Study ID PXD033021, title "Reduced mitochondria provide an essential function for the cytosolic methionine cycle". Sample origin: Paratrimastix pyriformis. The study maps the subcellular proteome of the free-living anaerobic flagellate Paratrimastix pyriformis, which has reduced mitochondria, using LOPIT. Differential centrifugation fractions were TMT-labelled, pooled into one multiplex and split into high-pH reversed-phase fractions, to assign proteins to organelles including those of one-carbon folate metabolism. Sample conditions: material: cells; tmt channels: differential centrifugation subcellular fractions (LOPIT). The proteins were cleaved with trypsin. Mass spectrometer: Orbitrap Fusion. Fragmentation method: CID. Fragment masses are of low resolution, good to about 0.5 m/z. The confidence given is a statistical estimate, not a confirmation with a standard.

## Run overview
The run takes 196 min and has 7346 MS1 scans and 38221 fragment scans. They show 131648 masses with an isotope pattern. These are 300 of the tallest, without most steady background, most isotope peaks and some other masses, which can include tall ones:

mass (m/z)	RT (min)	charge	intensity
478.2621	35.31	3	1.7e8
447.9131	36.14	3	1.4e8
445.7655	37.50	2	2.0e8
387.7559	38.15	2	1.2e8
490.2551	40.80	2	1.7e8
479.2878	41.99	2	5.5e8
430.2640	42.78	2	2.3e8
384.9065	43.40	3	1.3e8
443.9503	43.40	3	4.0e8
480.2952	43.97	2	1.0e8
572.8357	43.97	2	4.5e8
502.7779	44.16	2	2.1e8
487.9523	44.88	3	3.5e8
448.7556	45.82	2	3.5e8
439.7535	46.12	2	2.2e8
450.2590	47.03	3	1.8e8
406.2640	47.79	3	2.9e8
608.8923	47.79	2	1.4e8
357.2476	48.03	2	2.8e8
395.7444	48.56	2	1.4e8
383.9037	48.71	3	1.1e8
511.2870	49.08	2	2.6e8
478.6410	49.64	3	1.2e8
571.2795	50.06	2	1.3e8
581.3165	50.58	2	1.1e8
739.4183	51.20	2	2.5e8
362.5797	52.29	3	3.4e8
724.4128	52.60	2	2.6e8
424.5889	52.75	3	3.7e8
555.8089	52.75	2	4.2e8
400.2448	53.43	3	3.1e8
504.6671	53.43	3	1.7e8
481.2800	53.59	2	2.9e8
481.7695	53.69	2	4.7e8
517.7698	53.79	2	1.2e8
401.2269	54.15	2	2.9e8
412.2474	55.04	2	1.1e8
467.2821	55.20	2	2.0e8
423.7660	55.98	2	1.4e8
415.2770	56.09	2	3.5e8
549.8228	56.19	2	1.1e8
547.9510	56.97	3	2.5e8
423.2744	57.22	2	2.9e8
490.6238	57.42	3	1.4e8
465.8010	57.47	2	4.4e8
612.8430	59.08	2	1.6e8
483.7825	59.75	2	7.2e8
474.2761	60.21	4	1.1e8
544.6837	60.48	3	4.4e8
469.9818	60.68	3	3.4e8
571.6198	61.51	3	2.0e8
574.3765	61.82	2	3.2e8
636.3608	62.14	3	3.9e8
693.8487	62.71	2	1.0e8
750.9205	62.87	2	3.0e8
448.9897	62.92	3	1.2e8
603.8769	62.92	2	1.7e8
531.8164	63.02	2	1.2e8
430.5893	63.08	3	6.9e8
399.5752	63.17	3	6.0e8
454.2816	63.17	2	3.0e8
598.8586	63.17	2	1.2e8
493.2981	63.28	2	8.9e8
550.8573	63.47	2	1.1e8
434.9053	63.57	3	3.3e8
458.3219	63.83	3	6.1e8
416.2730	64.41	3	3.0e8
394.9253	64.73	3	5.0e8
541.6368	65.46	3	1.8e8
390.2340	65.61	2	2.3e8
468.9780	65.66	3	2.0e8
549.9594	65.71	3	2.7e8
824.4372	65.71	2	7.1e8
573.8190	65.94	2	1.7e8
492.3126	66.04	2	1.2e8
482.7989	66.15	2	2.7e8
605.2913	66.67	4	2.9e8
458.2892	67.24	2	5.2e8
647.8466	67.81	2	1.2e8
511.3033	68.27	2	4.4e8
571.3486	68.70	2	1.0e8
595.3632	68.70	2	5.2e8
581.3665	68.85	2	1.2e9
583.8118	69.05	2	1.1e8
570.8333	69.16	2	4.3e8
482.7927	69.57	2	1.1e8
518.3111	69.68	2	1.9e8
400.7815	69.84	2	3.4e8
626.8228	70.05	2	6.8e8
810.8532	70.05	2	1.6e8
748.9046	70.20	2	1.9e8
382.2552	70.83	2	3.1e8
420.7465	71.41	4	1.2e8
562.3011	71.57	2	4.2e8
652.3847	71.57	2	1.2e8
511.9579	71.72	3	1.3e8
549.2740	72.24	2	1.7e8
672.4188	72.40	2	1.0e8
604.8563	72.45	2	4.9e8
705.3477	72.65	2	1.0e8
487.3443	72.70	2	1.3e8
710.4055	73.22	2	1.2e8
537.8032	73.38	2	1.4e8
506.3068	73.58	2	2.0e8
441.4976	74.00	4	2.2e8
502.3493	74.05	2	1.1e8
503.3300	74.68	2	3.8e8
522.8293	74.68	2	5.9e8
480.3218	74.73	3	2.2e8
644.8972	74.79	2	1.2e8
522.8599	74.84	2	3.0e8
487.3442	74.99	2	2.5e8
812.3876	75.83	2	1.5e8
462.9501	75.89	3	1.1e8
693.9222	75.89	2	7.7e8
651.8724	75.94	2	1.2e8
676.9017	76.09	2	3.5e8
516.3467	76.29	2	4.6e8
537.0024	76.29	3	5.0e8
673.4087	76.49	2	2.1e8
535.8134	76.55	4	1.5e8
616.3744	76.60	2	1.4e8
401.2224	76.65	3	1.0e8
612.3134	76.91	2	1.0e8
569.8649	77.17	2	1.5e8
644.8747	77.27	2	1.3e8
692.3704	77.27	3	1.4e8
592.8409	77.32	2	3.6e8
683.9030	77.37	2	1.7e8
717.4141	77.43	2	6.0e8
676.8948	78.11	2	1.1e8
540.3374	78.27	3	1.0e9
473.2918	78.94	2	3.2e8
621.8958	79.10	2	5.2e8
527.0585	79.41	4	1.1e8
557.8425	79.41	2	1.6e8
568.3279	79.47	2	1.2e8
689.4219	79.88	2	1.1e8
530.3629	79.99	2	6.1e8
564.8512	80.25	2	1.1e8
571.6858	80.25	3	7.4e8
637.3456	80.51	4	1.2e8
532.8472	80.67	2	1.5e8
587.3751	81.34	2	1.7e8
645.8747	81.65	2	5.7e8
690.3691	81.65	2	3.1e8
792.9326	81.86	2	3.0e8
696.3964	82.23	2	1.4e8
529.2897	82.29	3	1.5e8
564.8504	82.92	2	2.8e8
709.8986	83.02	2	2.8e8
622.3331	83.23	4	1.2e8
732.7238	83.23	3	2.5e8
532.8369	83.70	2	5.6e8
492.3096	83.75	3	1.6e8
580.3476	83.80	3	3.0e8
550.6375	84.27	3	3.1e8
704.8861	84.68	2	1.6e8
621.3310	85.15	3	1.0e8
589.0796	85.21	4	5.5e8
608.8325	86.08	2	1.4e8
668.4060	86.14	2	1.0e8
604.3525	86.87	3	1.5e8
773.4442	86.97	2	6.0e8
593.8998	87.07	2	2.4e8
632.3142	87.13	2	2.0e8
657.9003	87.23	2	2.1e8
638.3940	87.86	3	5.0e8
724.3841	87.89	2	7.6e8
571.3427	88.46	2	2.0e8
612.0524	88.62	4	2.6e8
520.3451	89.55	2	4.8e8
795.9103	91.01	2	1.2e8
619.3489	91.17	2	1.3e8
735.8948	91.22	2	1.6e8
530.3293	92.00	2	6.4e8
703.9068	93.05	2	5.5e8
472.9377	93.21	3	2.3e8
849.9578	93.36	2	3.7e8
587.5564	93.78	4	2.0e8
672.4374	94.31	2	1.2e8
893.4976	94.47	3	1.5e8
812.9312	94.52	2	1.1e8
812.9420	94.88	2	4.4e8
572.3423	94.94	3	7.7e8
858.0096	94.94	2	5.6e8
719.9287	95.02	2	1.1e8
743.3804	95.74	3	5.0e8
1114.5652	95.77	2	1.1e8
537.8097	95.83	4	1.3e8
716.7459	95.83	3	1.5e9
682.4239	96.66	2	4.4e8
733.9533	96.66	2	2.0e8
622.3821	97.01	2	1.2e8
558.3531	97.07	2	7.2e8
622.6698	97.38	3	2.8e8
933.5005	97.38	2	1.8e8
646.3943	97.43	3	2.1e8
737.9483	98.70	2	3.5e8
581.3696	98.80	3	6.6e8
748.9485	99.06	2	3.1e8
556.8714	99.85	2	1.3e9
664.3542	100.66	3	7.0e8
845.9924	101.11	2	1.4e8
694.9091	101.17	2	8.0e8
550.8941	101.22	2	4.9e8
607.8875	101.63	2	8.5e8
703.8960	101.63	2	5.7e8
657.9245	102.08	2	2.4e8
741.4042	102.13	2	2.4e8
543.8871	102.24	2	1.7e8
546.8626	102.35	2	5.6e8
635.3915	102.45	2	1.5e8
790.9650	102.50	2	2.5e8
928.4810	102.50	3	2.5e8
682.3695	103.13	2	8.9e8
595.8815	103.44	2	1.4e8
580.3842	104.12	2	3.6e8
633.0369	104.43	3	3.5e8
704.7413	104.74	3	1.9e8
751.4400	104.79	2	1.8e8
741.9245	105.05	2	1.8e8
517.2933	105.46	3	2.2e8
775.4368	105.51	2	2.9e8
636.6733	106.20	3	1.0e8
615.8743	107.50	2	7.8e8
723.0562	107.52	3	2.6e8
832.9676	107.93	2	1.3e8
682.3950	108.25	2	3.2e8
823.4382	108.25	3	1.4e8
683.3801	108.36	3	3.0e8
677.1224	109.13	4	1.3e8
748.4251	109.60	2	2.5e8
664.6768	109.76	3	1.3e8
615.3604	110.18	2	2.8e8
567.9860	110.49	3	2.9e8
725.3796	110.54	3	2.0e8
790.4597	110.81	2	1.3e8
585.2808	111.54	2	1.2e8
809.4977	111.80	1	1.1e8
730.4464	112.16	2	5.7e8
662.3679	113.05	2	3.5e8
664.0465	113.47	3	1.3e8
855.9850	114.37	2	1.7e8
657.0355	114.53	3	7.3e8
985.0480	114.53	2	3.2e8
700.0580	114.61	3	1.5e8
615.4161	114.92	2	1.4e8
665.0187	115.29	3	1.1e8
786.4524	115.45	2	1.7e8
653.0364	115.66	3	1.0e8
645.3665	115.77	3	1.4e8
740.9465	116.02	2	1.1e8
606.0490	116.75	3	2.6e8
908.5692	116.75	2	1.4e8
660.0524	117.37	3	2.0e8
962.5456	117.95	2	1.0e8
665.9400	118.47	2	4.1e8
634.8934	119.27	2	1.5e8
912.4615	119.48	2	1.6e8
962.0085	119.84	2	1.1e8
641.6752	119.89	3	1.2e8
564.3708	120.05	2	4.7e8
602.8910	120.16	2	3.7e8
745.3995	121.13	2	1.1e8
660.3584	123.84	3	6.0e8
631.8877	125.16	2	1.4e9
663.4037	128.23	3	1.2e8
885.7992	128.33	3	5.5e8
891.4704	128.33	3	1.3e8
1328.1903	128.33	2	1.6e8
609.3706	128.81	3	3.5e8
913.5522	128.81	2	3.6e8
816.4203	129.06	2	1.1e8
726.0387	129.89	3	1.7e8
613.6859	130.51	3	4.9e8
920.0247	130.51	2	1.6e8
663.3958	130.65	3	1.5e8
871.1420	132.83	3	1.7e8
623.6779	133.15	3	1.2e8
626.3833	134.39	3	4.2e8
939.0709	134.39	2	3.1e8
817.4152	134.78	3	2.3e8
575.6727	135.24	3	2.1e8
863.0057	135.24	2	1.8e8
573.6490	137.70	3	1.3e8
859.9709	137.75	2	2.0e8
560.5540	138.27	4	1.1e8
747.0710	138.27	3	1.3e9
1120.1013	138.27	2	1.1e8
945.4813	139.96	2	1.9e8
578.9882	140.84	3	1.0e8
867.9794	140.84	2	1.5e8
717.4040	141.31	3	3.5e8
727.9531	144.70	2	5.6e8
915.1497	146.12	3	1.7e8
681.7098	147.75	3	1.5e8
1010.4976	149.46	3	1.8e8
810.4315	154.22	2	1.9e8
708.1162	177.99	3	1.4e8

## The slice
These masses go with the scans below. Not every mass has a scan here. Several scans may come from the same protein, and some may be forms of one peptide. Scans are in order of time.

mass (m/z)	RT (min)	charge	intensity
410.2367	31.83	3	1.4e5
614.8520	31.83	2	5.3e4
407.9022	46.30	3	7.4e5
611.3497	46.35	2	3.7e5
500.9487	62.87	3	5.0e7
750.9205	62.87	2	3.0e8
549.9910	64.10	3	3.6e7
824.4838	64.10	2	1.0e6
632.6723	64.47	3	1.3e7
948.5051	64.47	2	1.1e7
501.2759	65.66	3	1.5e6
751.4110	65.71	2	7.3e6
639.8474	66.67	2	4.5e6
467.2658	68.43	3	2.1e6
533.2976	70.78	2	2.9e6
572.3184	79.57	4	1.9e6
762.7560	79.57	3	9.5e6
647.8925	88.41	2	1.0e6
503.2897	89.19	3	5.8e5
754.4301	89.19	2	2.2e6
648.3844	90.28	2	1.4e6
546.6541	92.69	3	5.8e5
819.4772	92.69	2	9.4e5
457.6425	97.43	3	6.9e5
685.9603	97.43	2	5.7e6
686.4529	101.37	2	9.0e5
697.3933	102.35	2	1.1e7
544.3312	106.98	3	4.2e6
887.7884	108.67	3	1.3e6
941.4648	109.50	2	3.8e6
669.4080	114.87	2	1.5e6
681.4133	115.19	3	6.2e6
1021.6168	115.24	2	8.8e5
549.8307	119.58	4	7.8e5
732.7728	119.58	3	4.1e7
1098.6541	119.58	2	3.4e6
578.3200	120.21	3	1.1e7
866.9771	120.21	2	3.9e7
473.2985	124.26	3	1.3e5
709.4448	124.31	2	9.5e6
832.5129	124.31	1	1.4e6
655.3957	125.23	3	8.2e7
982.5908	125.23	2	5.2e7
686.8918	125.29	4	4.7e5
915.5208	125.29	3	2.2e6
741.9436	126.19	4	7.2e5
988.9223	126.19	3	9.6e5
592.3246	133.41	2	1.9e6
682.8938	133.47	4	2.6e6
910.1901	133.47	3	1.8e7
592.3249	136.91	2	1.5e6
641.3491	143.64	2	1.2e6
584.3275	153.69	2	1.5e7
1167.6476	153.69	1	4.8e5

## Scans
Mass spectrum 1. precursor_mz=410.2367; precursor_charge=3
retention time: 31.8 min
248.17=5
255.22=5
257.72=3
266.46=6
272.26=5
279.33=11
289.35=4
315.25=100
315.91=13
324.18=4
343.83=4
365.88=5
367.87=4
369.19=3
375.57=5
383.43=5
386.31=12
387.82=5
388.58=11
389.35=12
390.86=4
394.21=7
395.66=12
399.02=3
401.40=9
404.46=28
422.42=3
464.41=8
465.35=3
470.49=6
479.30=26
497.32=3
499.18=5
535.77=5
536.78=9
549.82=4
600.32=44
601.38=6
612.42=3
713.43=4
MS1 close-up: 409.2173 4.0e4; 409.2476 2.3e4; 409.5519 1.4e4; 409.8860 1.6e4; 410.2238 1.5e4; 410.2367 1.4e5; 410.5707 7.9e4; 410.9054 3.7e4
Annotation: y2 +PR at 272.26 | y4 +IN at 499.18 | y5 +T at 600.32 | b4++ at 315.25 | b5++ +T at 365.88 | b7++ +IN at 479.30 | b3-NH3 at 497.32 | y3 or b1 at 386.31 | precursor-H2O+++ at 404.46 | y5 isotope at 601.38
Shortlist:
1) (tmt)-RGADTINPR | 99%

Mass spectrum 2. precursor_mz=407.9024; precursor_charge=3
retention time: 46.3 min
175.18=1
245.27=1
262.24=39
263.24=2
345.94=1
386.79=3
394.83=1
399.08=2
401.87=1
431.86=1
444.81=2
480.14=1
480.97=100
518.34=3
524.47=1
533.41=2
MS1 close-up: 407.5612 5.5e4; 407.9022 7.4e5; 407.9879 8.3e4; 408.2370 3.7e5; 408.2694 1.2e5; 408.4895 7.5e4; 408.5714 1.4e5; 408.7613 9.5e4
Annotation: y2 +SR at 262.24 | b7++ at 480.97
Shortlist:
1) (tmt)-RGFVVGDSR | 95%

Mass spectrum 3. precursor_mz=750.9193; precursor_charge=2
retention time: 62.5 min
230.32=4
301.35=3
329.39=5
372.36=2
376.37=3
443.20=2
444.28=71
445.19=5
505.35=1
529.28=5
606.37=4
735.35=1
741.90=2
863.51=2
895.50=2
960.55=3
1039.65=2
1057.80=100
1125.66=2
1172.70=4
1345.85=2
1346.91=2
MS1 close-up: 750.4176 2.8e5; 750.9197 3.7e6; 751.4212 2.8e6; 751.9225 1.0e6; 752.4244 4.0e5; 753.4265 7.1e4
Annotation: y1 +K(tmt) at 376.37 | y2 +E at 505.35 | y3 +T at 606.37 | y5 +QE at 863.51 | y6 +P at 960.55 | y7 +P at 1057.80 | y7++ at 529.28 | y8 +D at 1172.70 | b1 +(tmt)-V at 329.39 | b2 +D at 444.28 | b6 at 895.50 | b8 +TE at 1125.66 | y7-H2O at 1039.65 | a1 at 301.35 | b2 isotope at 445.19
Shortlist:
1) (tmt)-VDPPQETEK(tmt) | 99%

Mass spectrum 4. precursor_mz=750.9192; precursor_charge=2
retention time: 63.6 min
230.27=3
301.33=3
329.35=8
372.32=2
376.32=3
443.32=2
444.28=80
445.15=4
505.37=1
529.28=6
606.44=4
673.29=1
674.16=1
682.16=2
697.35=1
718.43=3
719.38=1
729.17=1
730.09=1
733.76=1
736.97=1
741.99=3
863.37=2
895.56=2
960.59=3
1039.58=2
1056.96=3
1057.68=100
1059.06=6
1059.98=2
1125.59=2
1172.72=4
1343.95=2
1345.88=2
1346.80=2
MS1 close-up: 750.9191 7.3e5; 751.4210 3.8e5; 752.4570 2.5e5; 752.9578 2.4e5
Same precursor as scan 3. The peaks in common include that scan's b8, y1, y2, y3, y6, y7, y7++ and y8.
Annotation: y1 +K(tmt) at 376.32 | y2 +E at 505.37 | y3 +T at 606.44 | y6 +PQE at 960.59 | y7 +P at 1057.68 | y7++ at 529.28 | y8 +D at 1172.72 | b1 +(tmt)-V at 329.35 | b2 +D at 444.28 | b6 at 895.56 | b8 +TE at 1125.59 | y4-NH3 at 718.43 | y7-H2O at 1039.58 | a1 at 301.33 | precursor-H2O++ at 741.99 | b2 isotope at 445.15 | y4-NH3 isotope at 719.38
Shortlist:
1) (tmt)-VDPPQETEK(tmt) | 99%

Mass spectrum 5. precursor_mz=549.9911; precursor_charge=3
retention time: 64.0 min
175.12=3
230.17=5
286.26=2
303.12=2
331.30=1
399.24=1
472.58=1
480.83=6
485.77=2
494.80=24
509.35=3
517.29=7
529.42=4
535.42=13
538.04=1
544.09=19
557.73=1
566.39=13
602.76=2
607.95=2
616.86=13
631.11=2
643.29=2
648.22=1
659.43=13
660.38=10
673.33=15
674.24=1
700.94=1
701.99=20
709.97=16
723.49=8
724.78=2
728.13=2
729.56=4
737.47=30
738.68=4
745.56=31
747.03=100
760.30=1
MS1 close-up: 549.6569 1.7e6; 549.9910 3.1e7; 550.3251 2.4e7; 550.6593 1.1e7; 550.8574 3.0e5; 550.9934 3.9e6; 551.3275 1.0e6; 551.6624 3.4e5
Annotation: y1 +R at 175.12 | y7++ at 509.35 | y8++ +N at 566.39 | y10++ +GE at 659.43 | b3 +(tmt)-TGE at 517.29 | b5++ +NK(tmt) at 494.80 | b7++ +PF at 616.86 | b8++ +L at 673.33 | b9++ +G at 701.99 | b10++ +A at 737.47 | y3-NH3 at 286.26 | b5-H2O++ at 485.77 | precursor-H2O+++ at 544.09
Shortlist:
1) (tmt)-TGENK(tmt)PFLGAR | 99%

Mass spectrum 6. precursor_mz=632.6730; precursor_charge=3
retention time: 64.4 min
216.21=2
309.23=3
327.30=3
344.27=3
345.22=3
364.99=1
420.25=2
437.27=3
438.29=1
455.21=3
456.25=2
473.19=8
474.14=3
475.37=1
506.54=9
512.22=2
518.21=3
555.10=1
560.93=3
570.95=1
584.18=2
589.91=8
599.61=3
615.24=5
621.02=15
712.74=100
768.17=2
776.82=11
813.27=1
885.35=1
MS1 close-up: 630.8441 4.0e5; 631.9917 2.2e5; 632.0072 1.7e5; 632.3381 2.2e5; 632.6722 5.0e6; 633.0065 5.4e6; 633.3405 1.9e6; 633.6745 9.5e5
Annotation: y7++ at 506.54 | y9++ +GE at 599.61 | y11++ +PE at 712.74 | y12++ +Q at 776.82 | y12+++ at 518.21 | y13+++ +Q at 560.93 | y14+++ +S at 589.91 | b4 at 473.19 | b8 at 885.35 | b4-H2O at 455.21 | b4 isotope at 474.14
Shortlist:
1) (ac)-SSQQPEGEPSVVK(tmt)PR | 99%

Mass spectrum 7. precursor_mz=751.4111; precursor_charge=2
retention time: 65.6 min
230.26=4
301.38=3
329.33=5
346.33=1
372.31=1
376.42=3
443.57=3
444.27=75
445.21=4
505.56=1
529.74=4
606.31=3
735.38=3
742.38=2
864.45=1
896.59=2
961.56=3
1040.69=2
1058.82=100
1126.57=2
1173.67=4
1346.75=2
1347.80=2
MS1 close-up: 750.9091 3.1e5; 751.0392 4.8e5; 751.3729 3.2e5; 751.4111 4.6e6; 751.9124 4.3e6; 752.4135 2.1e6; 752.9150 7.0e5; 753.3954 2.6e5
Compared with scan 3, the neutral mass is about 0.98 Da heavier. Recurring here: that scan's b1, b2, y1, y3 and y7++.
Annotation: y1 +K(tmt) at 376.42 | y3 +TE at 606.31 | y4 +E at 735.38 | y6 +PQ(deam) at 961.56 | y7 +P at 1058.82 | y7++ at 529.74 | y8 +D at 1173.67 | b1 +(tmt)-V at 329.33 | b2 +D at 444.27 | b6 at 896.59 | b8 +TE at 1126.57 | y7-H2O at 1040.69 | a1 at 301.38 | precursor-H2O++ at 742.38 | b2 isotope at 445.21
Shortlist:
1) (tmt)-VDPPQ(deam)ETEK(tmt) | 99%

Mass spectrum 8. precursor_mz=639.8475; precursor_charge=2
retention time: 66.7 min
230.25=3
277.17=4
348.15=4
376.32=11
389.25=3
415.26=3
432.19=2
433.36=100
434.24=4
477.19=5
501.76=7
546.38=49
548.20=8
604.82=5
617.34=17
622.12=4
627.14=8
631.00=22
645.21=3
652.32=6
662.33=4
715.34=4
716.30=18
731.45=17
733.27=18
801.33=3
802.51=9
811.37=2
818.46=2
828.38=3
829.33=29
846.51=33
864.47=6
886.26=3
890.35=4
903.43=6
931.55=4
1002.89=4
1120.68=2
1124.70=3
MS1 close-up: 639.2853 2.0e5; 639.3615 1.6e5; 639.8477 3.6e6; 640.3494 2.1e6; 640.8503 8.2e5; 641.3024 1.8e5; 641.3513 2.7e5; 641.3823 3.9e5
Annotation: y1 +K(tmt) at 376.32 | y2 +G at 433.36 | y3 +I at 546.38 | y4 +A at 617.34 | y5 +N at 731.45 | y6 +A at 802.51 | y7 +E at 931.55 | y8++ +A at 501.76 | b2 +FE at 277.17 | b3 +A at 348.15 | b4 +E at 477.19 | b5 +A at 548.20 | b6 +N at 662.33 | b7 +A at 733.27 | b8 +I at 846.51 | b9 +G at 903.43 | y2-H2O at 415.26 | b6-NH3 at 645.21 | b7-H2O at 715.34 | b7-NH3 at 716.30 | b8-H2O at 828.38 | b8-NH3 at 829.33 | a8 at 818.46 | precursor-H2O++ at 631.00 | y2 isotope at 434.24
Shortlist:
1) FEAEANAIGK(tmt) | 99%

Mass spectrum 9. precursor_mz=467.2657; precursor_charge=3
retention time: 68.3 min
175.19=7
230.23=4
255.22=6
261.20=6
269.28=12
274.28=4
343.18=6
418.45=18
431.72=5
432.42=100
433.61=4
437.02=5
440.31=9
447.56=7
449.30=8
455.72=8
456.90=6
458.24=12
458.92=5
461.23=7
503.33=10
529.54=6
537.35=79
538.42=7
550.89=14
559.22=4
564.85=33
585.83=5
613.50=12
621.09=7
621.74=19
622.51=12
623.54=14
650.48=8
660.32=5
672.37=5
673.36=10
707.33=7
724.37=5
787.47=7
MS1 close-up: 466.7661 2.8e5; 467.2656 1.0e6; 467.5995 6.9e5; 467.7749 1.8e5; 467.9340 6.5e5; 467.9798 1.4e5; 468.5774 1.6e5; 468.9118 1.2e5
Annotation: y1 +R at 175.19 | y4 +PAP at 440.31 | y5 +P at 537.35 | y5++ at 269.28 | y8++ +FGR at 449.30 | b2 +(tmt)-LC(cam) at 503.33 | b3 +F at 650.48 | b4 +G at 707.33 | b5++ +R at 432.42 | b8++ +PPA at 564.85 | b9++ +P at 613.50 | y2-NH3 at 255.22 | y5 isotope at 538.42
Shortlist:
1) (tmt)-LC(cam)FGRPPAPR | 99%

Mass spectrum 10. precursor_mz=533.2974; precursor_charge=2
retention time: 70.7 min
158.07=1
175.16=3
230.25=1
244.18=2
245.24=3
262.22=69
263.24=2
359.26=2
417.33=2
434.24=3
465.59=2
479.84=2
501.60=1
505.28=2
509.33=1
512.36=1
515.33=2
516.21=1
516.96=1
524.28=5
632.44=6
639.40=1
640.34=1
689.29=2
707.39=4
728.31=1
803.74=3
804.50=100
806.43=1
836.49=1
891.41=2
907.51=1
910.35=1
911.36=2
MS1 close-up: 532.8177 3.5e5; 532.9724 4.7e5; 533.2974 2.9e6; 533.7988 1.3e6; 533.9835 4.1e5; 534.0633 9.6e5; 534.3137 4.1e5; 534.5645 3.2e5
Annotation: y1 +R at 175.16 | y2 +S at 262.22 | b6 at 804.50 | b7 +S at 891.41 | y2-H2O at 244.18 | y2-NH3 at 245.24 | precursor-H2O++ at 524.28
Shortlist:
1) (tmt)-GFVVGDSR | 98%

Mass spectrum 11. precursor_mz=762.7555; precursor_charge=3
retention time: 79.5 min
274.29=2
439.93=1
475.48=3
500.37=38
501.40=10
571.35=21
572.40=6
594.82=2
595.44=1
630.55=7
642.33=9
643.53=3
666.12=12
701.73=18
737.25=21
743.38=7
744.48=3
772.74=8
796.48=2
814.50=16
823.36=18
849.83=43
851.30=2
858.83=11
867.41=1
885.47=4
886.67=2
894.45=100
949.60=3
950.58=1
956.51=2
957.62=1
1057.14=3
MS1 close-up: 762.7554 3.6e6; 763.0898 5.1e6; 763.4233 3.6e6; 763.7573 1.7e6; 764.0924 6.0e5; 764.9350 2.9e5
Annotation: y2 +VR at 274.29 | y4 +PE at 500.37 | y5 +A at 571.35 | y6 +A at 642.33 | y7 +T at 743.38 | y8 +A at 814.50 | y9 +A at 885.47 | y10 +A at 956.51 | b7 at 949.60 | b7++ at 475.48 | b11++ at 630.55 | b12++ +A at 666.12 | b13++ +A at 701.73 | b14++ +A at 737.25 | b15++ +A at 772.74 | b16++ +T at 823.36 | b17++ +A at 858.83 | b18++ +A at 894.45 | y4 isotope at 501.40 | y5 isotope at 572.40 | y7 isotope at 744.48 | y9 isotope at 886.67 | b7 isotope at 950.58 | y10 isotope at 957.62
Shortlist:
1) (tmt)-AHLQQAAPAAAAAAATAAPEVR | 99%

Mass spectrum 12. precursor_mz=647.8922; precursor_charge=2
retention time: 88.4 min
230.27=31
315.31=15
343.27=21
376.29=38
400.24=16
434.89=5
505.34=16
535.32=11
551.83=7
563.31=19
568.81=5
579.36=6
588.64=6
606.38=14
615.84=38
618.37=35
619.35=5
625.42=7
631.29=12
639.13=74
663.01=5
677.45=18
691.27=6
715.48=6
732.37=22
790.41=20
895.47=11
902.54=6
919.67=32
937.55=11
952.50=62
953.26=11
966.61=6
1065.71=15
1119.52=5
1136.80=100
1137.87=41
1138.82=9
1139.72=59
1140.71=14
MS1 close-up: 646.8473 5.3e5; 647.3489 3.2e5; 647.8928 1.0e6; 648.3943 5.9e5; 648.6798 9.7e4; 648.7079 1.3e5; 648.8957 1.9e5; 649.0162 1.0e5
Annotation: y1 +K(tmt) at 376.29 | y2 +E at 505.34 | y3 +L at 618.37 | y4 +N at 732.37 | y5 +Y at 895.47 | y6 +G at 952.50 | b1 +(tmt)-I at 343.27 | b2 +G at 400.24 | b3 +Y at 563.31 | b4 +N at 677.45 | b5 +L at 790.41 | b6 +E at 919.67 | y4-NH3 at 715.48 | b6-NH3 at 902.54 | a1 at 315.31 | a3 at 535.32 | precursor-H2O++ at 639.13 | y3 isotope at 619.35
Shortlist:
1) (tmt)-IGYNLEK(tmt) | 99%

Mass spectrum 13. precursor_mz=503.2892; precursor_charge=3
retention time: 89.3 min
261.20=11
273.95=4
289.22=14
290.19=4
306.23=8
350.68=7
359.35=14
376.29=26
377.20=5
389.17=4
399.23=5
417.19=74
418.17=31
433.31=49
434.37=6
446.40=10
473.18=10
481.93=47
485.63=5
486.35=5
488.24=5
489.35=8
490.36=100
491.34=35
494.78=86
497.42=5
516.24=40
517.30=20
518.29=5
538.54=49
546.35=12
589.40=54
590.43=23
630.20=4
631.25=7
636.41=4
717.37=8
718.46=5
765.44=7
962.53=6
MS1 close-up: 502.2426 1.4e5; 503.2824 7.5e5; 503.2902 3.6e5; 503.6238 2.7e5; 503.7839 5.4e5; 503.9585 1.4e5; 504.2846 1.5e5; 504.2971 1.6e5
Against scan 8, this peptide measures about 229.17 Da heavier. The peaks in common include scan 8's y1, y2 and y3. Shifted by that mass: that scan's b7 to 962.53.
Annotation: y1 +K(tmt) at 376.29 | y2 +G at 433.31 | y3 +I at 546.35 | y3++ at 273.95 | b3++ +(tmt)-FEA at 289.22 | b5++ +EA at 389.17 | b6++ +N at 446.40 | b7 +A at 962.53 | b7++ at 481.93 | b8++ +I at 538.54 | y1-NH3 at 359.35 | b2-H2O at 488.24 | b7-H2O++ or b7-NH3++ at 473.18 | precursor-H2O+++ at 497.42 | y2 isotope at 434.37
Shortlist:
1) (tmt)-FEAEANAIGK(tmt) | 90%

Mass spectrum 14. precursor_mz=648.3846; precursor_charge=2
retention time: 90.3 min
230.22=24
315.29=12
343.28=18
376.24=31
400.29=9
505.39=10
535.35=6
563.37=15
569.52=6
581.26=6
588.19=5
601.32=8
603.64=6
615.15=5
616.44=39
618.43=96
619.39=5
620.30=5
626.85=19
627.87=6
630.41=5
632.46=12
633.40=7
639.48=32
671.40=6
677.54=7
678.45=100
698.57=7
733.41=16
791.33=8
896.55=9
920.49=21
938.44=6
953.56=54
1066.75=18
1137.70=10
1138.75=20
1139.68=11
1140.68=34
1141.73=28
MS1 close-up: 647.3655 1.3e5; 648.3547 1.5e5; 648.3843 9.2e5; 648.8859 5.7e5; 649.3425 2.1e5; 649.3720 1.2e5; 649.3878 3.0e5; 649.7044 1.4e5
Relative to scan 12, the neutral mass is about 0.98 Da heavier. Recurring here: that scan's b1, b2, b3, y1, y2 and y3.
Annotation: y1 +K(tmt) at 376.24 | y2 +E at 505.39 | y3 +L at 618.43 | y4 +N(deam) at 733.41 | y5 +Y at 896.55 | y6 +G at 953.56 | b1 +(tmt)-I at 343.28 | b2 +G at 400.29 | b3 +Y at 563.37 | b4 +N(deam) at 678.45 | b5 +L at 791.33 | b6 +E at 920.49 | y3-NH3 at 601.32 | a1 at 315.29 | a3 at 535.35 | precursor-H2O++ at 639.48 | y3 isotope at 619.39
Shortlist:
1) (tmt)-IGYN(deam)LEK(tmt) | 99%

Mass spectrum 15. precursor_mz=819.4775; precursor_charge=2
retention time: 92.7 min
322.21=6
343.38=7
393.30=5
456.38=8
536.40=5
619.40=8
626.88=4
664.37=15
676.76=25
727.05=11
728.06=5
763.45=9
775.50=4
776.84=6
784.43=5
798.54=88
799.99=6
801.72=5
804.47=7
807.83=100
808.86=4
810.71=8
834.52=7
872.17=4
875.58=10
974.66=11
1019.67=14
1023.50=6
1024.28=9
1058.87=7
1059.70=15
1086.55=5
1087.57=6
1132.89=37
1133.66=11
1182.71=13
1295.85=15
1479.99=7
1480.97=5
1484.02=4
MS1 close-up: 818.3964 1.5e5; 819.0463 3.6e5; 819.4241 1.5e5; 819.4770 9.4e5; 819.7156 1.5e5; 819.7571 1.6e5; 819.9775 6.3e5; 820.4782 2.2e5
Annotation: y2 +C(cam)K(tmt) at 536.40 | y4 +GA at 664.37 | y5 +V at 763.45 | y6 +A at 834.52 | y8 +GQ at 1019.67 | y9 +Y at 1182.71 | y10 +L at 1295.85 | b1 +(tmt)-I at 343.38 | b2 +L at 456.38 | b3 +Y at 619.40 | b5 +GQ at 804.47 | b6 +A at 875.58 | b7 +V at 974.66 | precursor-H2O++ at 810.71
Shortlist:
1) (tmt)-ILYGQAVGAC(cam)K(tmt) | 99%

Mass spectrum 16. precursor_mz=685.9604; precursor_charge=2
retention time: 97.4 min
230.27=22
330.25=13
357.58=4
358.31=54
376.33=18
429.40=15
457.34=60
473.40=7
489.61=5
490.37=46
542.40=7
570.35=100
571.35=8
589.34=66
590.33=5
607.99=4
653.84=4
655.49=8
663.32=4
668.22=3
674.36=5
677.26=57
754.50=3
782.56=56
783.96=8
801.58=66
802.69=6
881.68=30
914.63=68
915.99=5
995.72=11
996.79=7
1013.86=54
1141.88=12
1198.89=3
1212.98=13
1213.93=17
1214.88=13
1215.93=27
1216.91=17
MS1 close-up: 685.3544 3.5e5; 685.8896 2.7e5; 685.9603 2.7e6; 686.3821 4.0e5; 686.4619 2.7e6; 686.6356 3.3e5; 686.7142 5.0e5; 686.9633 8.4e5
Annotation: y1 +K(tmt) at 376.33 | y2 +N at 490.37 | y3 +V at 589.34 | y5 +LV at 801.58 | y6 +I at 914.63 | y7 +V at 1013.86 | b1 +(tmt)-Q at 358.31 | b2 +V at 457.34 | b3 +I at 570.35 | b5 +LV at 782.56 | b6 +V at 881.68 | b7 +N at 995.72 | y2-NH3 at 473.40 | a1 at 330.25 | a2 at 429.40 | a3 at 542.40 | a4 at 655.49 | a5 at 754.50 | precursor-H2O++ at 677.26 | y3 isotope at 590.33 | y5 isotope at 802.69
Shortlist:
1) (tmt)-QVILVVNK(tmt) | 99%

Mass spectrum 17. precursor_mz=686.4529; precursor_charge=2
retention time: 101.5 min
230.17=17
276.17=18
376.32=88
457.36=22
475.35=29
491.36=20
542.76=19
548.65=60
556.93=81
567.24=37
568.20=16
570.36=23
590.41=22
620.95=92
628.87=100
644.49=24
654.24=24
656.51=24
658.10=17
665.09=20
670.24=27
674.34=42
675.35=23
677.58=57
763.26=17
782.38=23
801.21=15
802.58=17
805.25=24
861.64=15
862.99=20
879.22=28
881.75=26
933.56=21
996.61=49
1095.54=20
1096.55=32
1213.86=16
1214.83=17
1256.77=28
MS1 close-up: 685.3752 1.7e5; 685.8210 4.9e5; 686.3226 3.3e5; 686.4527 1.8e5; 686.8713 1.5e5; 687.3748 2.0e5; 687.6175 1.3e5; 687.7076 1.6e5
Against scan 16, the neutral mass is about 0.98 Da heavier. Shared peaks include that scan's b2, b3, b5, b6 and y1.
Annotation: y1 +K(tmt) at 376.32 | y2 +N(deam) at 491.36 | y3 +V at 590.41 | y5 +LV at 802.58 | b2 +(tmt)-QV at 457.36 | b3 +I at 570.36 | b5 +LV at 782.38 | b6 +V at 881.75 | b7 +N(deam) at 996.61 | precursor-H2O++ at 677.58
Shortlist:
1) (tmt)-QVILVVN(deam)K(tmt) | 98%

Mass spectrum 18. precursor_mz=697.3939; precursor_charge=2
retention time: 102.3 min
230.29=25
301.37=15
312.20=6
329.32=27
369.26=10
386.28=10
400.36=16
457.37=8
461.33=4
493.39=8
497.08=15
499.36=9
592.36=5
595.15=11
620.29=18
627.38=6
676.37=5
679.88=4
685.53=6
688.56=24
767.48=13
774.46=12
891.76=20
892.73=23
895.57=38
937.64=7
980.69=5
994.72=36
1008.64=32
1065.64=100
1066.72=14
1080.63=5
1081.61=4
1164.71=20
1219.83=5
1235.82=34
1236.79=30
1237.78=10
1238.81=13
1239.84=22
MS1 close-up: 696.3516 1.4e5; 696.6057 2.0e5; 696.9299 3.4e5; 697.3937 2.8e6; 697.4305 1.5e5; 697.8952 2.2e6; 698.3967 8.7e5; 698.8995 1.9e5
Annotation: y4 at 386.28 | y5 +I at 499.36 | y6 +Q at 627.38 | y7 +F at 774.46 | y8 +Y at 937.64 | y9 +G at 994.72 | y10 +A at 1065.64 | b2 +(tmt)-VA at 400.36 | b3 +G at 457.37 | b4 +Y at 620.29 | b5 +F at 767.48 | b6 +Q at 895.57 | b7 +I at 1008.64 | b10 +GPG at 1219.83 | y3-NH3 at 312.20 | y4-NH3 at 369.26 | a1 at 301.37 | a4 at 592.36 | a7 at 980.69 | b1 or y3 at 329.32 | precursor-H2O++ at 688.56 | y10 isotope at 1066.72
Shortlist:
1) (tmt)-VAGYFQIGPGR | 99%

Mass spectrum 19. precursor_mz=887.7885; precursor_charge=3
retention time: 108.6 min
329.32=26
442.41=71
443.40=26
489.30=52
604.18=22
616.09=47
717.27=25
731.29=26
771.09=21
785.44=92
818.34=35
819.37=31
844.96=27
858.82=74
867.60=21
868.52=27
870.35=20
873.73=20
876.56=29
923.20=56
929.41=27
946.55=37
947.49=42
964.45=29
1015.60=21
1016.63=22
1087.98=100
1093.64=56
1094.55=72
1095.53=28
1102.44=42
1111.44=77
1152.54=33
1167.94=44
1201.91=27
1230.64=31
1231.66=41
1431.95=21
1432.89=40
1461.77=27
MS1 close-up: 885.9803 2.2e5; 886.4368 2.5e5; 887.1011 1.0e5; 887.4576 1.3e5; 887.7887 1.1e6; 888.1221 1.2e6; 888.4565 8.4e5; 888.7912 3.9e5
Annotation: y4 at 489.30 | y5 +D at 604.18 | y6 +L at 717.27 | y7 +T at 818.34 | y8 +Q at 946.55 | y9 +F at 1093.64 | y10 +H at 1230.64 | y10++ at 616.09 | y12++ +TE at 731.29 | b1 +(tmt)-V at 329.32 | b2 +L at 442.41 | b6 at 868.52 | b7 +F at 1015.60 | b9 +SV at 1201.91 | b11 +TE at 1431.95 | b13++ +HF at 858.82 | y8-NH3 at 929.41 | b15-H2O++ or b15-NH3++ at 964.45 | b2 isotope at 443.40
Shortlist:
1) (tmt)-VLPSNQFSVTEHFQTLDENAR | 99%

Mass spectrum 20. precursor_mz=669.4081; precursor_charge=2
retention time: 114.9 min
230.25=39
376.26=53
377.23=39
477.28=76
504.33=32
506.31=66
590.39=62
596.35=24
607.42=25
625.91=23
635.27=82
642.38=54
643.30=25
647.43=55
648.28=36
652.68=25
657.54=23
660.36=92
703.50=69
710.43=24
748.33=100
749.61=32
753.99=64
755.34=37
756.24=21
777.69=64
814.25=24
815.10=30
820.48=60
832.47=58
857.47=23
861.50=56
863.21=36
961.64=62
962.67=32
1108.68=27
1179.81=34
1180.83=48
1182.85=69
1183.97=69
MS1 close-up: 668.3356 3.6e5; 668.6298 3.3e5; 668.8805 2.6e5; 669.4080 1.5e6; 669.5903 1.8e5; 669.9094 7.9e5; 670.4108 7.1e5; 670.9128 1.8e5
Annotation: y1 +K(tmt) at 376.26 | y2 +T at 477.28 | y3 +L at 590.39 | y4 +L at 703.50 | y5 +E at 832.47 | y6 +E at 961.64 | b2 +(tmt)-FE at 506.31 | b3 +E at 635.27 | b4 +L at 748.33 | b5 +L at 861.50 | a3 at 607.42 | precursor-H2O++ at 660.36 | y6 isotope at 962.67
Shortlist:
1) (tmt)-FEELLTK(tmt) | 99%

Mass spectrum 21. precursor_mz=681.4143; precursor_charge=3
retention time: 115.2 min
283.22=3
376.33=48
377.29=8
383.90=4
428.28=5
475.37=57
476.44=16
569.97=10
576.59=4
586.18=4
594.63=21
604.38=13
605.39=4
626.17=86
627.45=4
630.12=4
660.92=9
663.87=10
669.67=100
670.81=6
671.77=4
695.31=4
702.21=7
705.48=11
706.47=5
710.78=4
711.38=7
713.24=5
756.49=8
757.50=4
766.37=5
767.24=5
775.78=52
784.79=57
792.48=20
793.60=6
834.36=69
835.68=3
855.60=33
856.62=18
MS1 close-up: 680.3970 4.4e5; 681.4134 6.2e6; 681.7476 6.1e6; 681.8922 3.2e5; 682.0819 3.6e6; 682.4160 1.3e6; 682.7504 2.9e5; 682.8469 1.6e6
Annotation: y1 +K(tmt) at 376.33 | y2 +V at 475.37 | y3 +E at 604.38 | y4 +T at 705.48 | y5 +S at 792.48 | y9++ at 594.63 | y10++ +A at 630.12 | b6 at 855.60 | b10++ at 626.17 | b11++ +S at 669.67 | b13++ +TE at 784.79 | b14++ +V at 834.36 | y1 isotope at 377.29 | y2 isotope at 476.44 | y3 isotope at 605.39 | y4 isotope at 706.47 | b6 isotope at 856.62
Shortlist:
1) (tmt)-QVITIAPANLSTEVK(tmt) | 99%

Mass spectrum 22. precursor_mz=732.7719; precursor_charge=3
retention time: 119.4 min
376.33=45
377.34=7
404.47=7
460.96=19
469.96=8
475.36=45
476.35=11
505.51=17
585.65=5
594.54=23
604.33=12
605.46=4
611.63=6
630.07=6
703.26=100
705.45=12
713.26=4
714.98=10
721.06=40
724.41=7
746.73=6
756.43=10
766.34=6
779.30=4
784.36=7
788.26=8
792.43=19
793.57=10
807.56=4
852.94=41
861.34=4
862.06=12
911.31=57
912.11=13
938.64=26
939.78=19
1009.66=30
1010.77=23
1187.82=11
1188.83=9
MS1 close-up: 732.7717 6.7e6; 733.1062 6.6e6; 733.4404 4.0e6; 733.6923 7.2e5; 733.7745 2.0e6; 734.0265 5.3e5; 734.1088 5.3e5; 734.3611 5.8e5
Compared with scan 21, this peptide measures about 154.07 Da heavier. The peaks in common include that scan's y1, y2, y3, y4, y5, y9++ and y10++. Moved by the same mass, divided by the ion's charge: that scan's b6 to 1009.66 (b8 here), b10++ to 703.26 (b12++ here), b11++ to 746.73 (b13++ here), b14++ to 911.31 (b16++ here).
Annotation: y1 +K(tmt) at 376.33 | y2 +V at 475.36 | y3 +E at 604.33 | y4 +T at 705.45 | y5 +S at 792.43 | y9 at 1187.82 | y9++ at 594.54 | y10++ +A at 630.07 | b5 at 724.41 | b7 +TI at 938.64 | b7++ at 469.96 | b8 +A at 1009.66 | b8++ at 505.51 | b12++ at 703.26 | b13++ +S at 746.73 | b16++ +TEV at 911.31 | b6-H2O at 807.56 | b14-H2O++ at 788.26 | y1 isotope at 377.34 | y2 isotope at 476.35 | y3 isotope at 605.46 | b7 isotope at 939.78 | b8 isotope at 1010.77 | y9 isotope at 1188.83
Shortlist:
1) (tmt)-PGQVITIAPANLSTEVK(tmt) | 99%

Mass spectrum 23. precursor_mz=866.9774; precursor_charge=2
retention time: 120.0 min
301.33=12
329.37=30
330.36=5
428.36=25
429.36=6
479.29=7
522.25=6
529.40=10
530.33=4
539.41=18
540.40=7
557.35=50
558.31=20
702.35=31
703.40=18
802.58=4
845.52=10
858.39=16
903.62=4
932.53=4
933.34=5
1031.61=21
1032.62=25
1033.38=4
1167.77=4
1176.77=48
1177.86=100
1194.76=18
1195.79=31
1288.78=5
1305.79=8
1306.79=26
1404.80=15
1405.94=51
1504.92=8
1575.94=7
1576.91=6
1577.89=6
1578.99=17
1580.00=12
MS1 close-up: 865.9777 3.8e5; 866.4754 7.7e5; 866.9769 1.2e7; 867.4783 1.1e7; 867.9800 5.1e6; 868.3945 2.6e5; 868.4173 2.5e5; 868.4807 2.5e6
Annotation: y6 at 702.35 | y8 +TE at 932.53 | y10 +PF at 1176.77 | y11 +E at 1305.79 | y12 +V at 1404.80 | b1 +(tmt)-V at 329.37 | b2 +V at 428.36 | b3 +E at 557.35 | b7 at 1031.61 | b8 +Y at 1194.76 | y5-NH3 at 522.25 | y11-NH3 at 1288.78 | a1 at 301.33 | a3 at 529.40 | y5 or b3-H2O at 539.41 | precursor-H2O++ at 858.39 | b2 isotope at 429.36 | b3 isotope at 558.31 | y6 isotope at 703.40
Shortlist:
1) (tmt)-VVEPFTEYPPLGR | 99%

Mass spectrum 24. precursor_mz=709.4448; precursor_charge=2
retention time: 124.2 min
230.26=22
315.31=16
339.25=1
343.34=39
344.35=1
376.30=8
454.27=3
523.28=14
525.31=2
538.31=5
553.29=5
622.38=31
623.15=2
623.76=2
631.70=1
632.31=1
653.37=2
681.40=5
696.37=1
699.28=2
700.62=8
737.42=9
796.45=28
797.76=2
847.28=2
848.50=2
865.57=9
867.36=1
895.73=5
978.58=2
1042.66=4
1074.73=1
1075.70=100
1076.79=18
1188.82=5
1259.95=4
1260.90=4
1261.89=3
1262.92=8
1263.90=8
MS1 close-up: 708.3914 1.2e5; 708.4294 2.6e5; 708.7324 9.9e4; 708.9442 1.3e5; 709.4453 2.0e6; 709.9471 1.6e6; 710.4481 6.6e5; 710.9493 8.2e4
Annotation: y1 +K(tmt) at 376.30 | y2 +F at 523.28 | y3 +V at 622.38 | y4 +D at 737.42 | y5 +Q at 865.57 | y7 +PI at 1075.70 | y7++ at 538.31 | b1 +(tmt)-L at 343.34 | b3 +PI at 553.29 | b4 +Q at 681.40 | b5 +D at 796.45 | b6 +V at 895.73 | b7 +F at 1042.66 | y5-NH3 at 848.50 | a1 at 315.31 | a3 at 525.31 | precursor-H2O++ at 700.62 | y7 isotope at 1076.79
Shortlist:
1) (tmt)-LPIQDVFK(tmt) | 99%

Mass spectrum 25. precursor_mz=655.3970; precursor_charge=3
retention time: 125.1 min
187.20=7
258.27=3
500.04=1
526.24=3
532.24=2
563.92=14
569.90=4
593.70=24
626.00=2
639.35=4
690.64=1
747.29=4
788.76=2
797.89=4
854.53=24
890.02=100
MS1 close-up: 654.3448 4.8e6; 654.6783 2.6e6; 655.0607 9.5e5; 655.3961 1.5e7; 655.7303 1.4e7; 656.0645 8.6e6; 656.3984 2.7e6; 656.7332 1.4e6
Annotation: y2 +PA at 187.20 | y3 +A at 258.27 | b12++ at 747.29 | b13++ +T at 797.89 | b15++ +IA at 890.02 | b13-H2O++ at 788.76
Shortlist:
1) (tmt)-VETGILRPGQVITIAPA | 90%

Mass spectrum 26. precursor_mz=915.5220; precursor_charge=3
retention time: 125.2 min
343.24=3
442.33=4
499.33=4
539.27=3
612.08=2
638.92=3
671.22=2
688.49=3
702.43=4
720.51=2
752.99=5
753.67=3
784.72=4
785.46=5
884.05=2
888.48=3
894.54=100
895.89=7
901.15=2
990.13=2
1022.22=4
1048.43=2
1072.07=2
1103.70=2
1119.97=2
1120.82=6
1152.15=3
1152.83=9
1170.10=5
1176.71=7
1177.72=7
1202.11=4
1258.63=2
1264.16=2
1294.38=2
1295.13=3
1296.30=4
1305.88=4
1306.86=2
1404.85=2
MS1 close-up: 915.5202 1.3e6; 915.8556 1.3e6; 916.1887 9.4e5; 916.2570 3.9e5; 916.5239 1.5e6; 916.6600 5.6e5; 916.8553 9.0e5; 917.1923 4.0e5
Relative to scan 23, the neutral mass is about 1011.60 Da heavier. The peaks in common include that scan's y6, y10 and y12.
Annotation: y6 at 702.43 | y10 at 1176.71 | y12 +VE at 1404.85 | b1 +(tmt)-I at 343.24 | b5++ at 499.33 | b14++ at 1022.22
Shortlist:
1) (tmt)-IVPTK(tmt)PM(ox)VVEPFTEYPPLGR | 99%

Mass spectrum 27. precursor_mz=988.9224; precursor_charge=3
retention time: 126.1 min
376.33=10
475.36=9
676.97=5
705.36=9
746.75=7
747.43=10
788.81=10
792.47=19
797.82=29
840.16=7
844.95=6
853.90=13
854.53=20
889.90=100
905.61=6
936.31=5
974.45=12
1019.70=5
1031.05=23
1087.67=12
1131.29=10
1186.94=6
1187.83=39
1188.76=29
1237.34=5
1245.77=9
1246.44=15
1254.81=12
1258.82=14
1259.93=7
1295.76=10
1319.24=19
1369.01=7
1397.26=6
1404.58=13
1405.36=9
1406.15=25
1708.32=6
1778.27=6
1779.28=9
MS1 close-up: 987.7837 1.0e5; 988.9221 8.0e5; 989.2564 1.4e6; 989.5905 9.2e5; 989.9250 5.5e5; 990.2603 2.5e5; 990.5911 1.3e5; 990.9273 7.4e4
Against scan 22, the neutral mass is about 768.45 Da heavier. Recurring here: that scan's y1, y2, y4, y5 and y9. Shifted by that mass, divided by the ion's charge: scan 22's b7++ to 853.90 (b14++ here), b8 to 1778.27 (b15 here), b8++ to 889.90 (b15++ here).
Annotation: y1 +K(tmt) at 376.33 | y2 +V at 475.36 | y4 +TE at 705.36 | y5 +S at 792.47 | y6 +L at 905.61 | y7 +N at 1019.70 | y9 +PA at 1187.83 | y10 +A at 1258.82 | y23++ at 1319.24 | b12++ at 747.43 | b13++ +T at 797.82 | b14++ +I at 853.90 | b15 +A at 1778.27 | b15++ at 889.90 | b18++ +PAN at 1031.05 | b13-H2O++ at 788.81 | b14-H2O++ at 844.95 | y9 isotope at 1188.76 | y10 isotope at 1259.93
Shortlist:
1) (tmt)-VETGILRPGQVITIAPANLSTEVK(tmt) | 90%

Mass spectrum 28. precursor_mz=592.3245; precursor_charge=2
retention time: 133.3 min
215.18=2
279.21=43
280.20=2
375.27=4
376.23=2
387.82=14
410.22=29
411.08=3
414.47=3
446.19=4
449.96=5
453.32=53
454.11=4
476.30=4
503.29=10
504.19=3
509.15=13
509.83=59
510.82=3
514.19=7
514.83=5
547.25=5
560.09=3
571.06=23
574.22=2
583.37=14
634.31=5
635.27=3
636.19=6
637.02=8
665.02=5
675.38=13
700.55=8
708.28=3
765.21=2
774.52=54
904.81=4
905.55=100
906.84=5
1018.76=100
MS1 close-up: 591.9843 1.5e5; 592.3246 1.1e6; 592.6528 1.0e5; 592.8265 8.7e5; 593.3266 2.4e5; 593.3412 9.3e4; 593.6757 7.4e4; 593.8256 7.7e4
Annotation: y2 +IM(ox) at 279.21 | y3 +M at 410.22 | y4 +V at 509.15 | y6 +AQ at 708.28 | b2 +(tmt)-FV at 476.30 | b3 +A at 547.25 | b4 +Q at 675.38 | b5 +V at 774.52 | b6 +M at 905.55 | b7 +I at 1018.76 | precursor-H2O++ at 583.37 | y3 isotope at 411.08
Shortlist:
1) (tmt)-FVAQVMIM(ox) | 99%

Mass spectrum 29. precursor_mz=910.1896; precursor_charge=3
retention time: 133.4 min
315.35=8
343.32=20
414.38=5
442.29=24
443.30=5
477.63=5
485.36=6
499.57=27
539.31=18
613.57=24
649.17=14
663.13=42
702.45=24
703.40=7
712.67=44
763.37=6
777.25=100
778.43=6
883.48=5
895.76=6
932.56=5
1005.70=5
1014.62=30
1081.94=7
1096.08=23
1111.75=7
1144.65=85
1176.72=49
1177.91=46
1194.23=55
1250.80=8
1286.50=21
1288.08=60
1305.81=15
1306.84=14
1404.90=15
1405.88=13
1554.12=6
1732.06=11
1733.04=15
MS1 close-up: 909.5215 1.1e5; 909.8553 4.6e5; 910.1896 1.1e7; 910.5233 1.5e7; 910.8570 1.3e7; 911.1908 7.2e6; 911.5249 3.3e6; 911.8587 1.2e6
Against scan 26, the neutral mass is about 16.00 Da lighter. Recurring here: that scan's b1, b5++, y6, y10 and y12.
Annotation: y6 at 702.45 | y8 +TE at 932.56 | y10 +PF at 1176.72 | y11 +E at 1305.81 | y12 +V at 1404.90 | y15 +PMV at 1732.06 | y18+++ +PTK(tmt) at 763.37 | b1 +(tmt)-I at 343.32 | b5++ at 499.57 | b7++ +PM at 613.57 | b8++ +V at 663.13 | b9++ +V at 712.67 | b10++ +E at 777.25 | a1 at 315.35 | a2 at 414.38 | y4 or b2 at 442.29 | y5 or b3 at 539.31 | y17++ or b15++ at 1096.08 | y6 isotope at 703.40 | y10 isotope at 1177.91 | y11 isotope at 1306.84 | y12 isotope at 1405.88 | y15 isotope at 1733.04
Shortlist:
1) (tmt)-IVPTK(tmt)PMVVEPFTEYPPLGR | 99%

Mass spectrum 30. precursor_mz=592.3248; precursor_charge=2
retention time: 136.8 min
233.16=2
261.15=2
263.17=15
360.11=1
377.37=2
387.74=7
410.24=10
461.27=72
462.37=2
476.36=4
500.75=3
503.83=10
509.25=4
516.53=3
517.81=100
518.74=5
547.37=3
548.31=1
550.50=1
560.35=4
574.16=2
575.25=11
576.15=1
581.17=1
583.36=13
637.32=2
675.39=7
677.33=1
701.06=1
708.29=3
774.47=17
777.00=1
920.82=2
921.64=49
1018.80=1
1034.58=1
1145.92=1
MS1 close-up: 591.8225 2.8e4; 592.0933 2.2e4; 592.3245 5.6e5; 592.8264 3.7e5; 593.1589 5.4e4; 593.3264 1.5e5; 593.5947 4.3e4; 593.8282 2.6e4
The same precursor as scan 28, but 3 min later. A modification may sit on another residue here, which would move the fragments between the two sites. The peaks in common include that scan's b2, b3, b4, b5, y3, y4 and y6.
Annotation: y2 +IM at 263.17 | y3 +M(ox) at 410.24 | y4 +V at 509.25 | y6 +AQ at 708.29 | b2 +(tmt)-FV at 476.36 | b3 +A at 547.37 | b4 +Q at 675.39 | b5 +V at 774.47 | b6 +M(ox) at 921.64 | b7 +I at 1034.58 | precursor-H2O++ at 583.36 | b3 isotope at 548.31
Shortlist:
1) (tmt)-FVAQVM(ox)IM | 99%

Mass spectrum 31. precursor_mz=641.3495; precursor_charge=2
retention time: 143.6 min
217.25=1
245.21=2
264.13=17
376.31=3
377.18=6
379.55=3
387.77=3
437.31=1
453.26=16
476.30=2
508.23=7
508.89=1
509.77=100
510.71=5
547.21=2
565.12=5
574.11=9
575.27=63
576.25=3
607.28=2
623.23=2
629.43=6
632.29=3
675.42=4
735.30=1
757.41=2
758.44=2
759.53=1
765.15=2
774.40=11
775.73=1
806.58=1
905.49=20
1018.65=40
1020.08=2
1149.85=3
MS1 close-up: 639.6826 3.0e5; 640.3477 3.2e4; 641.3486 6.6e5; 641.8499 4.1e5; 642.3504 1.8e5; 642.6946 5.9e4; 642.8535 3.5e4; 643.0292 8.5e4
Compared with scan 30, this peptide measures about 98.05 Da heavier. Shared peaks include scan 30's b2, b4 and b5. Moved by the same mass: scan 30's y3 to 508.23 (y4 here).
Annotation: y2 +MN at 264.13 | y4 +MI at 508.23 | b2 +(tmt)-FV at 476.30 | b4 +AQ at 675.42 | b5 +V at 774.40 | b7 +MI at 1018.65 | b5-NH3 at 757.41 | y8 or b6 at 905.49 | precursor-H2O++ at 632.29
Shortlist:
1) (tmt)-FVAQVMIMN | 98%

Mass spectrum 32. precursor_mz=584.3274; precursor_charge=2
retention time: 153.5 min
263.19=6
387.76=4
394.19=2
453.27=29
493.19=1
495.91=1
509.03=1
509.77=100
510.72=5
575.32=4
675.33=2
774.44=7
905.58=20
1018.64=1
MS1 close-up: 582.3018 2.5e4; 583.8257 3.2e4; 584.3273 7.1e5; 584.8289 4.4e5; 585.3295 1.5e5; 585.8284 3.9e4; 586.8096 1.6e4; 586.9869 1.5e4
Relative to scan 28, this peptide measures about 15.99 Da lighter. The peaks in common include that scan's b5, b6 and b7. Moved by the same mass: that scan's y2 to 263.19, y3 to 394.19.
Annotation: y2 +IM at 263.19 | y3 +M at 394.19 | b5 at 774.44 | b6 +M at 905.58 | b7 +I at 1018.64 | precursor-H2O++ at 575.32
Shortlist:
1) (tmt)-FVAQVMIM | 99%

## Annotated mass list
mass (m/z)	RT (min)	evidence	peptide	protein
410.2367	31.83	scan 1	(tmt)-RGADTINPR	Mannosyltransferase (A0ABQ8UB77)
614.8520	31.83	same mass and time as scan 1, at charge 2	(tmt)-RGADTINPR	Mannosyltransferase (A0ABQ8UB77)
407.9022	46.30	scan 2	(tmt)-RGFVVGDSR	Elongation factor 1-alpha (A0ABQ8UB07)
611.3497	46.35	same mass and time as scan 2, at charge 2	(tmt)-RGFVVGDSR	Elongation factor 1-alpha (A0ABQ8UB07)
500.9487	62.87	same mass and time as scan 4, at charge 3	(tmt)-VDPPQETEK(tmt)	Elongation factor 1-alpha (A0ABQ8UB07)
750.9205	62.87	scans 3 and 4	(tmt)-VDPPQETEK(tmt)	Elongation factor 1-alpha (A0ABQ8UB07)
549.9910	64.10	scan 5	(tmt)-TGENK(tmt)PFLGAR	Elongation factor 1-alpha (A0ABQ8UB07)
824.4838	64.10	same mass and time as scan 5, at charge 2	(tmt)-TGENK(tmt)PFLGAR	Elongation factor 1-alpha (A0ABQ8UB07)
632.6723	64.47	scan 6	(ac)-SSQQPEGEPSVVK(tmt)PR	Mannosyltransferase (A0ABQ8UB77)
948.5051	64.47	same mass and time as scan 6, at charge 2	(ac)-SSQQPEGEPSVVK(tmt)PR	Mannosyltransferase (A0ABQ8UB77)
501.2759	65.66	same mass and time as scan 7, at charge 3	(tmt)-VDPPQ(deam)ETEK(tmt)	Elongation factor 1-alpha (A0ABQ8UB07)
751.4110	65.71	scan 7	(tmt)-VDPPQ(deam)ETEK(tmt)	Elongation factor 1-alpha (A0ABQ8UB07)
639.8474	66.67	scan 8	FEAEANAIGK(tmt)	Elongation factor 1-alpha (A0ABQ8UB07)
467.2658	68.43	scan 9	(tmt)-LC(cam)FGRPPAPR	Mannosyltransferase (A0ABQ8UB77)
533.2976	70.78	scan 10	(tmt)-GFVVGDSR	Elongation factor 1-alpha (A0ABQ8UB07)
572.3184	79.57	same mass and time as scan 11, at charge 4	(tmt)-AHLQQAAPAAAAAAATAAPEVR	Mannosyltransferase (A0ABQ8UB77)
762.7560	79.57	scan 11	(tmt)-AHLQQAAPAAAAAAATAAPEVR	Mannosyltransferase (A0ABQ8UB77)
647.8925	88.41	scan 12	(tmt)-IGYNLEK(tmt)	Elongation factor 1-alpha (A0ABQ8UB07)
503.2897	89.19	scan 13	(tmt)-FEAEANAIGK(tmt)	Elongation factor 1-alpha (A0ABQ8UB07)
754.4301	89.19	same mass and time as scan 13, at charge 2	(tmt)-FEAEANAIGK(tmt)	Elongation factor 1-alpha (A0ABQ8UB07)
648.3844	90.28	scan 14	(tmt)-IGYN(deam)LEK(tmt)	Elongation factor 1-alpha (A0ABQ8UB07)
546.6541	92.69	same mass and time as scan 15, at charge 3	(tmt)-ILYGQAVGAC(cam)K(tmt)	Endoplasmic reticulum-Golgi intermediate compartment protein 3 (A0ABQ8UZP4)
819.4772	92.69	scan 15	(tmt)-ILYGQAVGAC(cam)K(tmt)	Endoplasmic reticulum-Golgi intermediate compartment protein 3 (A0ABQ8UZP4)
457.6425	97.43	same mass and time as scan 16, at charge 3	(tmt)-QVILVVNK(tmt)	Elongation factor 1-alpha (A0ABQ8UB07)
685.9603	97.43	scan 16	(tmt)-QVILVVNK(tmt)	Elongation factor 1-alpha (A0ABQ8UB07)
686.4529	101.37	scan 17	(tmt)-QVILVVN(deam)K(tmt)	Elongation factor 1-alpha (A0ABQ8UB07)
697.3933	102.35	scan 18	(tmt)-VAGYFQIGPGR	Endoplasmic reticulum-Golgi intermediate compartment protein 3 (A0ABQ8UZP4)
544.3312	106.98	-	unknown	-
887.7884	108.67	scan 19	(tmt)-VLPSNQFSVTEHFQTLDENAR	Endoplasmic reticulum-Golgi intermediate compartment protein 3 (A0ABQ8UZP4)
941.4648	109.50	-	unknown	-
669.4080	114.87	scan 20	(tmt)-FEELLTK(tmt)	Elongation factor 1-alpha (A0ABQ8UB07)
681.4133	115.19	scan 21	(tmt)-QVITIAPANLSTEVK(tmt)	Elongation factor 1-alpha (A0ABQ8UB07)
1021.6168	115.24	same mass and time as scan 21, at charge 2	(tmt)-QVITIAPANLSTEVK(tmt)	Elongation factor 1-alpha (A0ABQ8UB07)
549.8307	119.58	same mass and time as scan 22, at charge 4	(tmt)-PGQVITIAPANLSTEVK(tmt)	Elongation factor 1-alpha (A0ABQ8UB07)
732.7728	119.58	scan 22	(tmt)-PGQVITIAPANLSTEVK(tmt)	Elongation factor 1-alpha (A0ABQ8UB07)
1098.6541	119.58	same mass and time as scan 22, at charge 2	(tmt)-PGQVITIAPANLSTEVK(tmt)	Elongation factor 1-alpha (A0ABQ8UB07)
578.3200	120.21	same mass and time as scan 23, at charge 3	(tmt)-VVEPFTEYPPLGR	Elongation factor 1-alpha (A0ABQ8UB07)
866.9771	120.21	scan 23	(tmt)-VVEPFTEYPPLGR	Elongation factor 1-alpha (A0ABQ8UB07)
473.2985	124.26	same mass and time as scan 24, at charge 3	(tmt)-LPIQDVFK(tmt)	Elongation factor 1-alpha (A0ABQ8UB07)
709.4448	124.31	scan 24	(tmt)-LPIQDVFK(tmt)	Elongation factor 1-alpha (A0ABQ8UB07)
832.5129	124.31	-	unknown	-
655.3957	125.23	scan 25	(tmt)-VETGILRPGQVITIAPA	Elongation factor 1-alpha (A0ABQ8UB07)
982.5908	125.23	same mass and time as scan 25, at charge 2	(tmt)-VETGILRPGQVITIAPA	Elongation factor 1-alpha (A0ABQ8UB07)
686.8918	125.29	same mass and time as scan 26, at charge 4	(tmt)-IVPTK(tmt)PM(ox)VVEPFTEYPPLGR	Elongation factor 1-alpha (A0ABQ8UB07)
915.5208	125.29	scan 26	(tmt)-IVPTK(tmt)PM(ox)VVEPFTEYPPLGR	Elongation factor 1-alpha (A0ABQ8UB07)
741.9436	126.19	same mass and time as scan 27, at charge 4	(tmt)-VETGILRPGQVITIAPANLSTEVK(tmt)	Elongation factor 1-alpha (A0ABQ8UB07)
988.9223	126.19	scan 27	(tmt)-VETGILRPGQVITIAPANLSTEVK(tmt)	Elongation factor 1-alpha (A0ABQ8UB07)
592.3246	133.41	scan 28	(tmt)-FVAQVMIM(ox)	Elongation factor 1-alpha (A0ABQ8UB07)
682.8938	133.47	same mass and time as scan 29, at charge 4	(tmt)-IVPTK(tmt)PMVVEPFTEYPPLGR	Elongation factor 1-alpha (A0ABQ8UB07)
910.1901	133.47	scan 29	(tmt)-IVPTK(tmt)PMVVEPFTEYPPLGR	Elongation factor 1-alpha (A0ABQ8UB07)
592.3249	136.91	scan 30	(tmt)-FVAQVM(ox)IM	Elongation factor 1-alpha (A0ABQ8UB07)
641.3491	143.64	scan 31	(tmt)-FVAQVMIMN	Elongation factor 1-alpha (A0ABQ8UB07)
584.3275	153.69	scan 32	(tmt)-FVAQVMIM	Elongation factor 1-alpha (A0ABQ8UB07)
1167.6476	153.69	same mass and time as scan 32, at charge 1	(tmt)-FVAQVMIM	Elongation factor 1-alpha (A0ABQ8UB07)

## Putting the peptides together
- Scans 1, 6, 9 and 11: 4 peptides of Mannosyltransferase (PAPYR_8194, A0ABQ8UB77). These scans cover residues 2-16, 321-330, 360-368 and 457-478 of its 641 residues.
- Scans 2, 3, 4, 5, 7, 8, 10, 12, 13, 14, 16, 17, 20, 21, 22, 23, 24, 25, 26, 27, 28, 29, 30, 31 and 32: 17 peptides of Elongation factor 1-alpha (PAPYR_8223, A0ABQ8UB07). These scans cover residues 42-51, 147-154, 164-174, 189-195, 244-251, 263-286, 318-344, 368-374 and 400-419 of its 455 residues.
- Scans 15, 18 and 19: 3 peptides of Endoplasmic reticulum-Golgi intermediate compartment protein 3 (PAPYR_286, A0ABQ8UZP4). These scans cover residues 235-245, 293-303 and 320-340 of its 407 residues.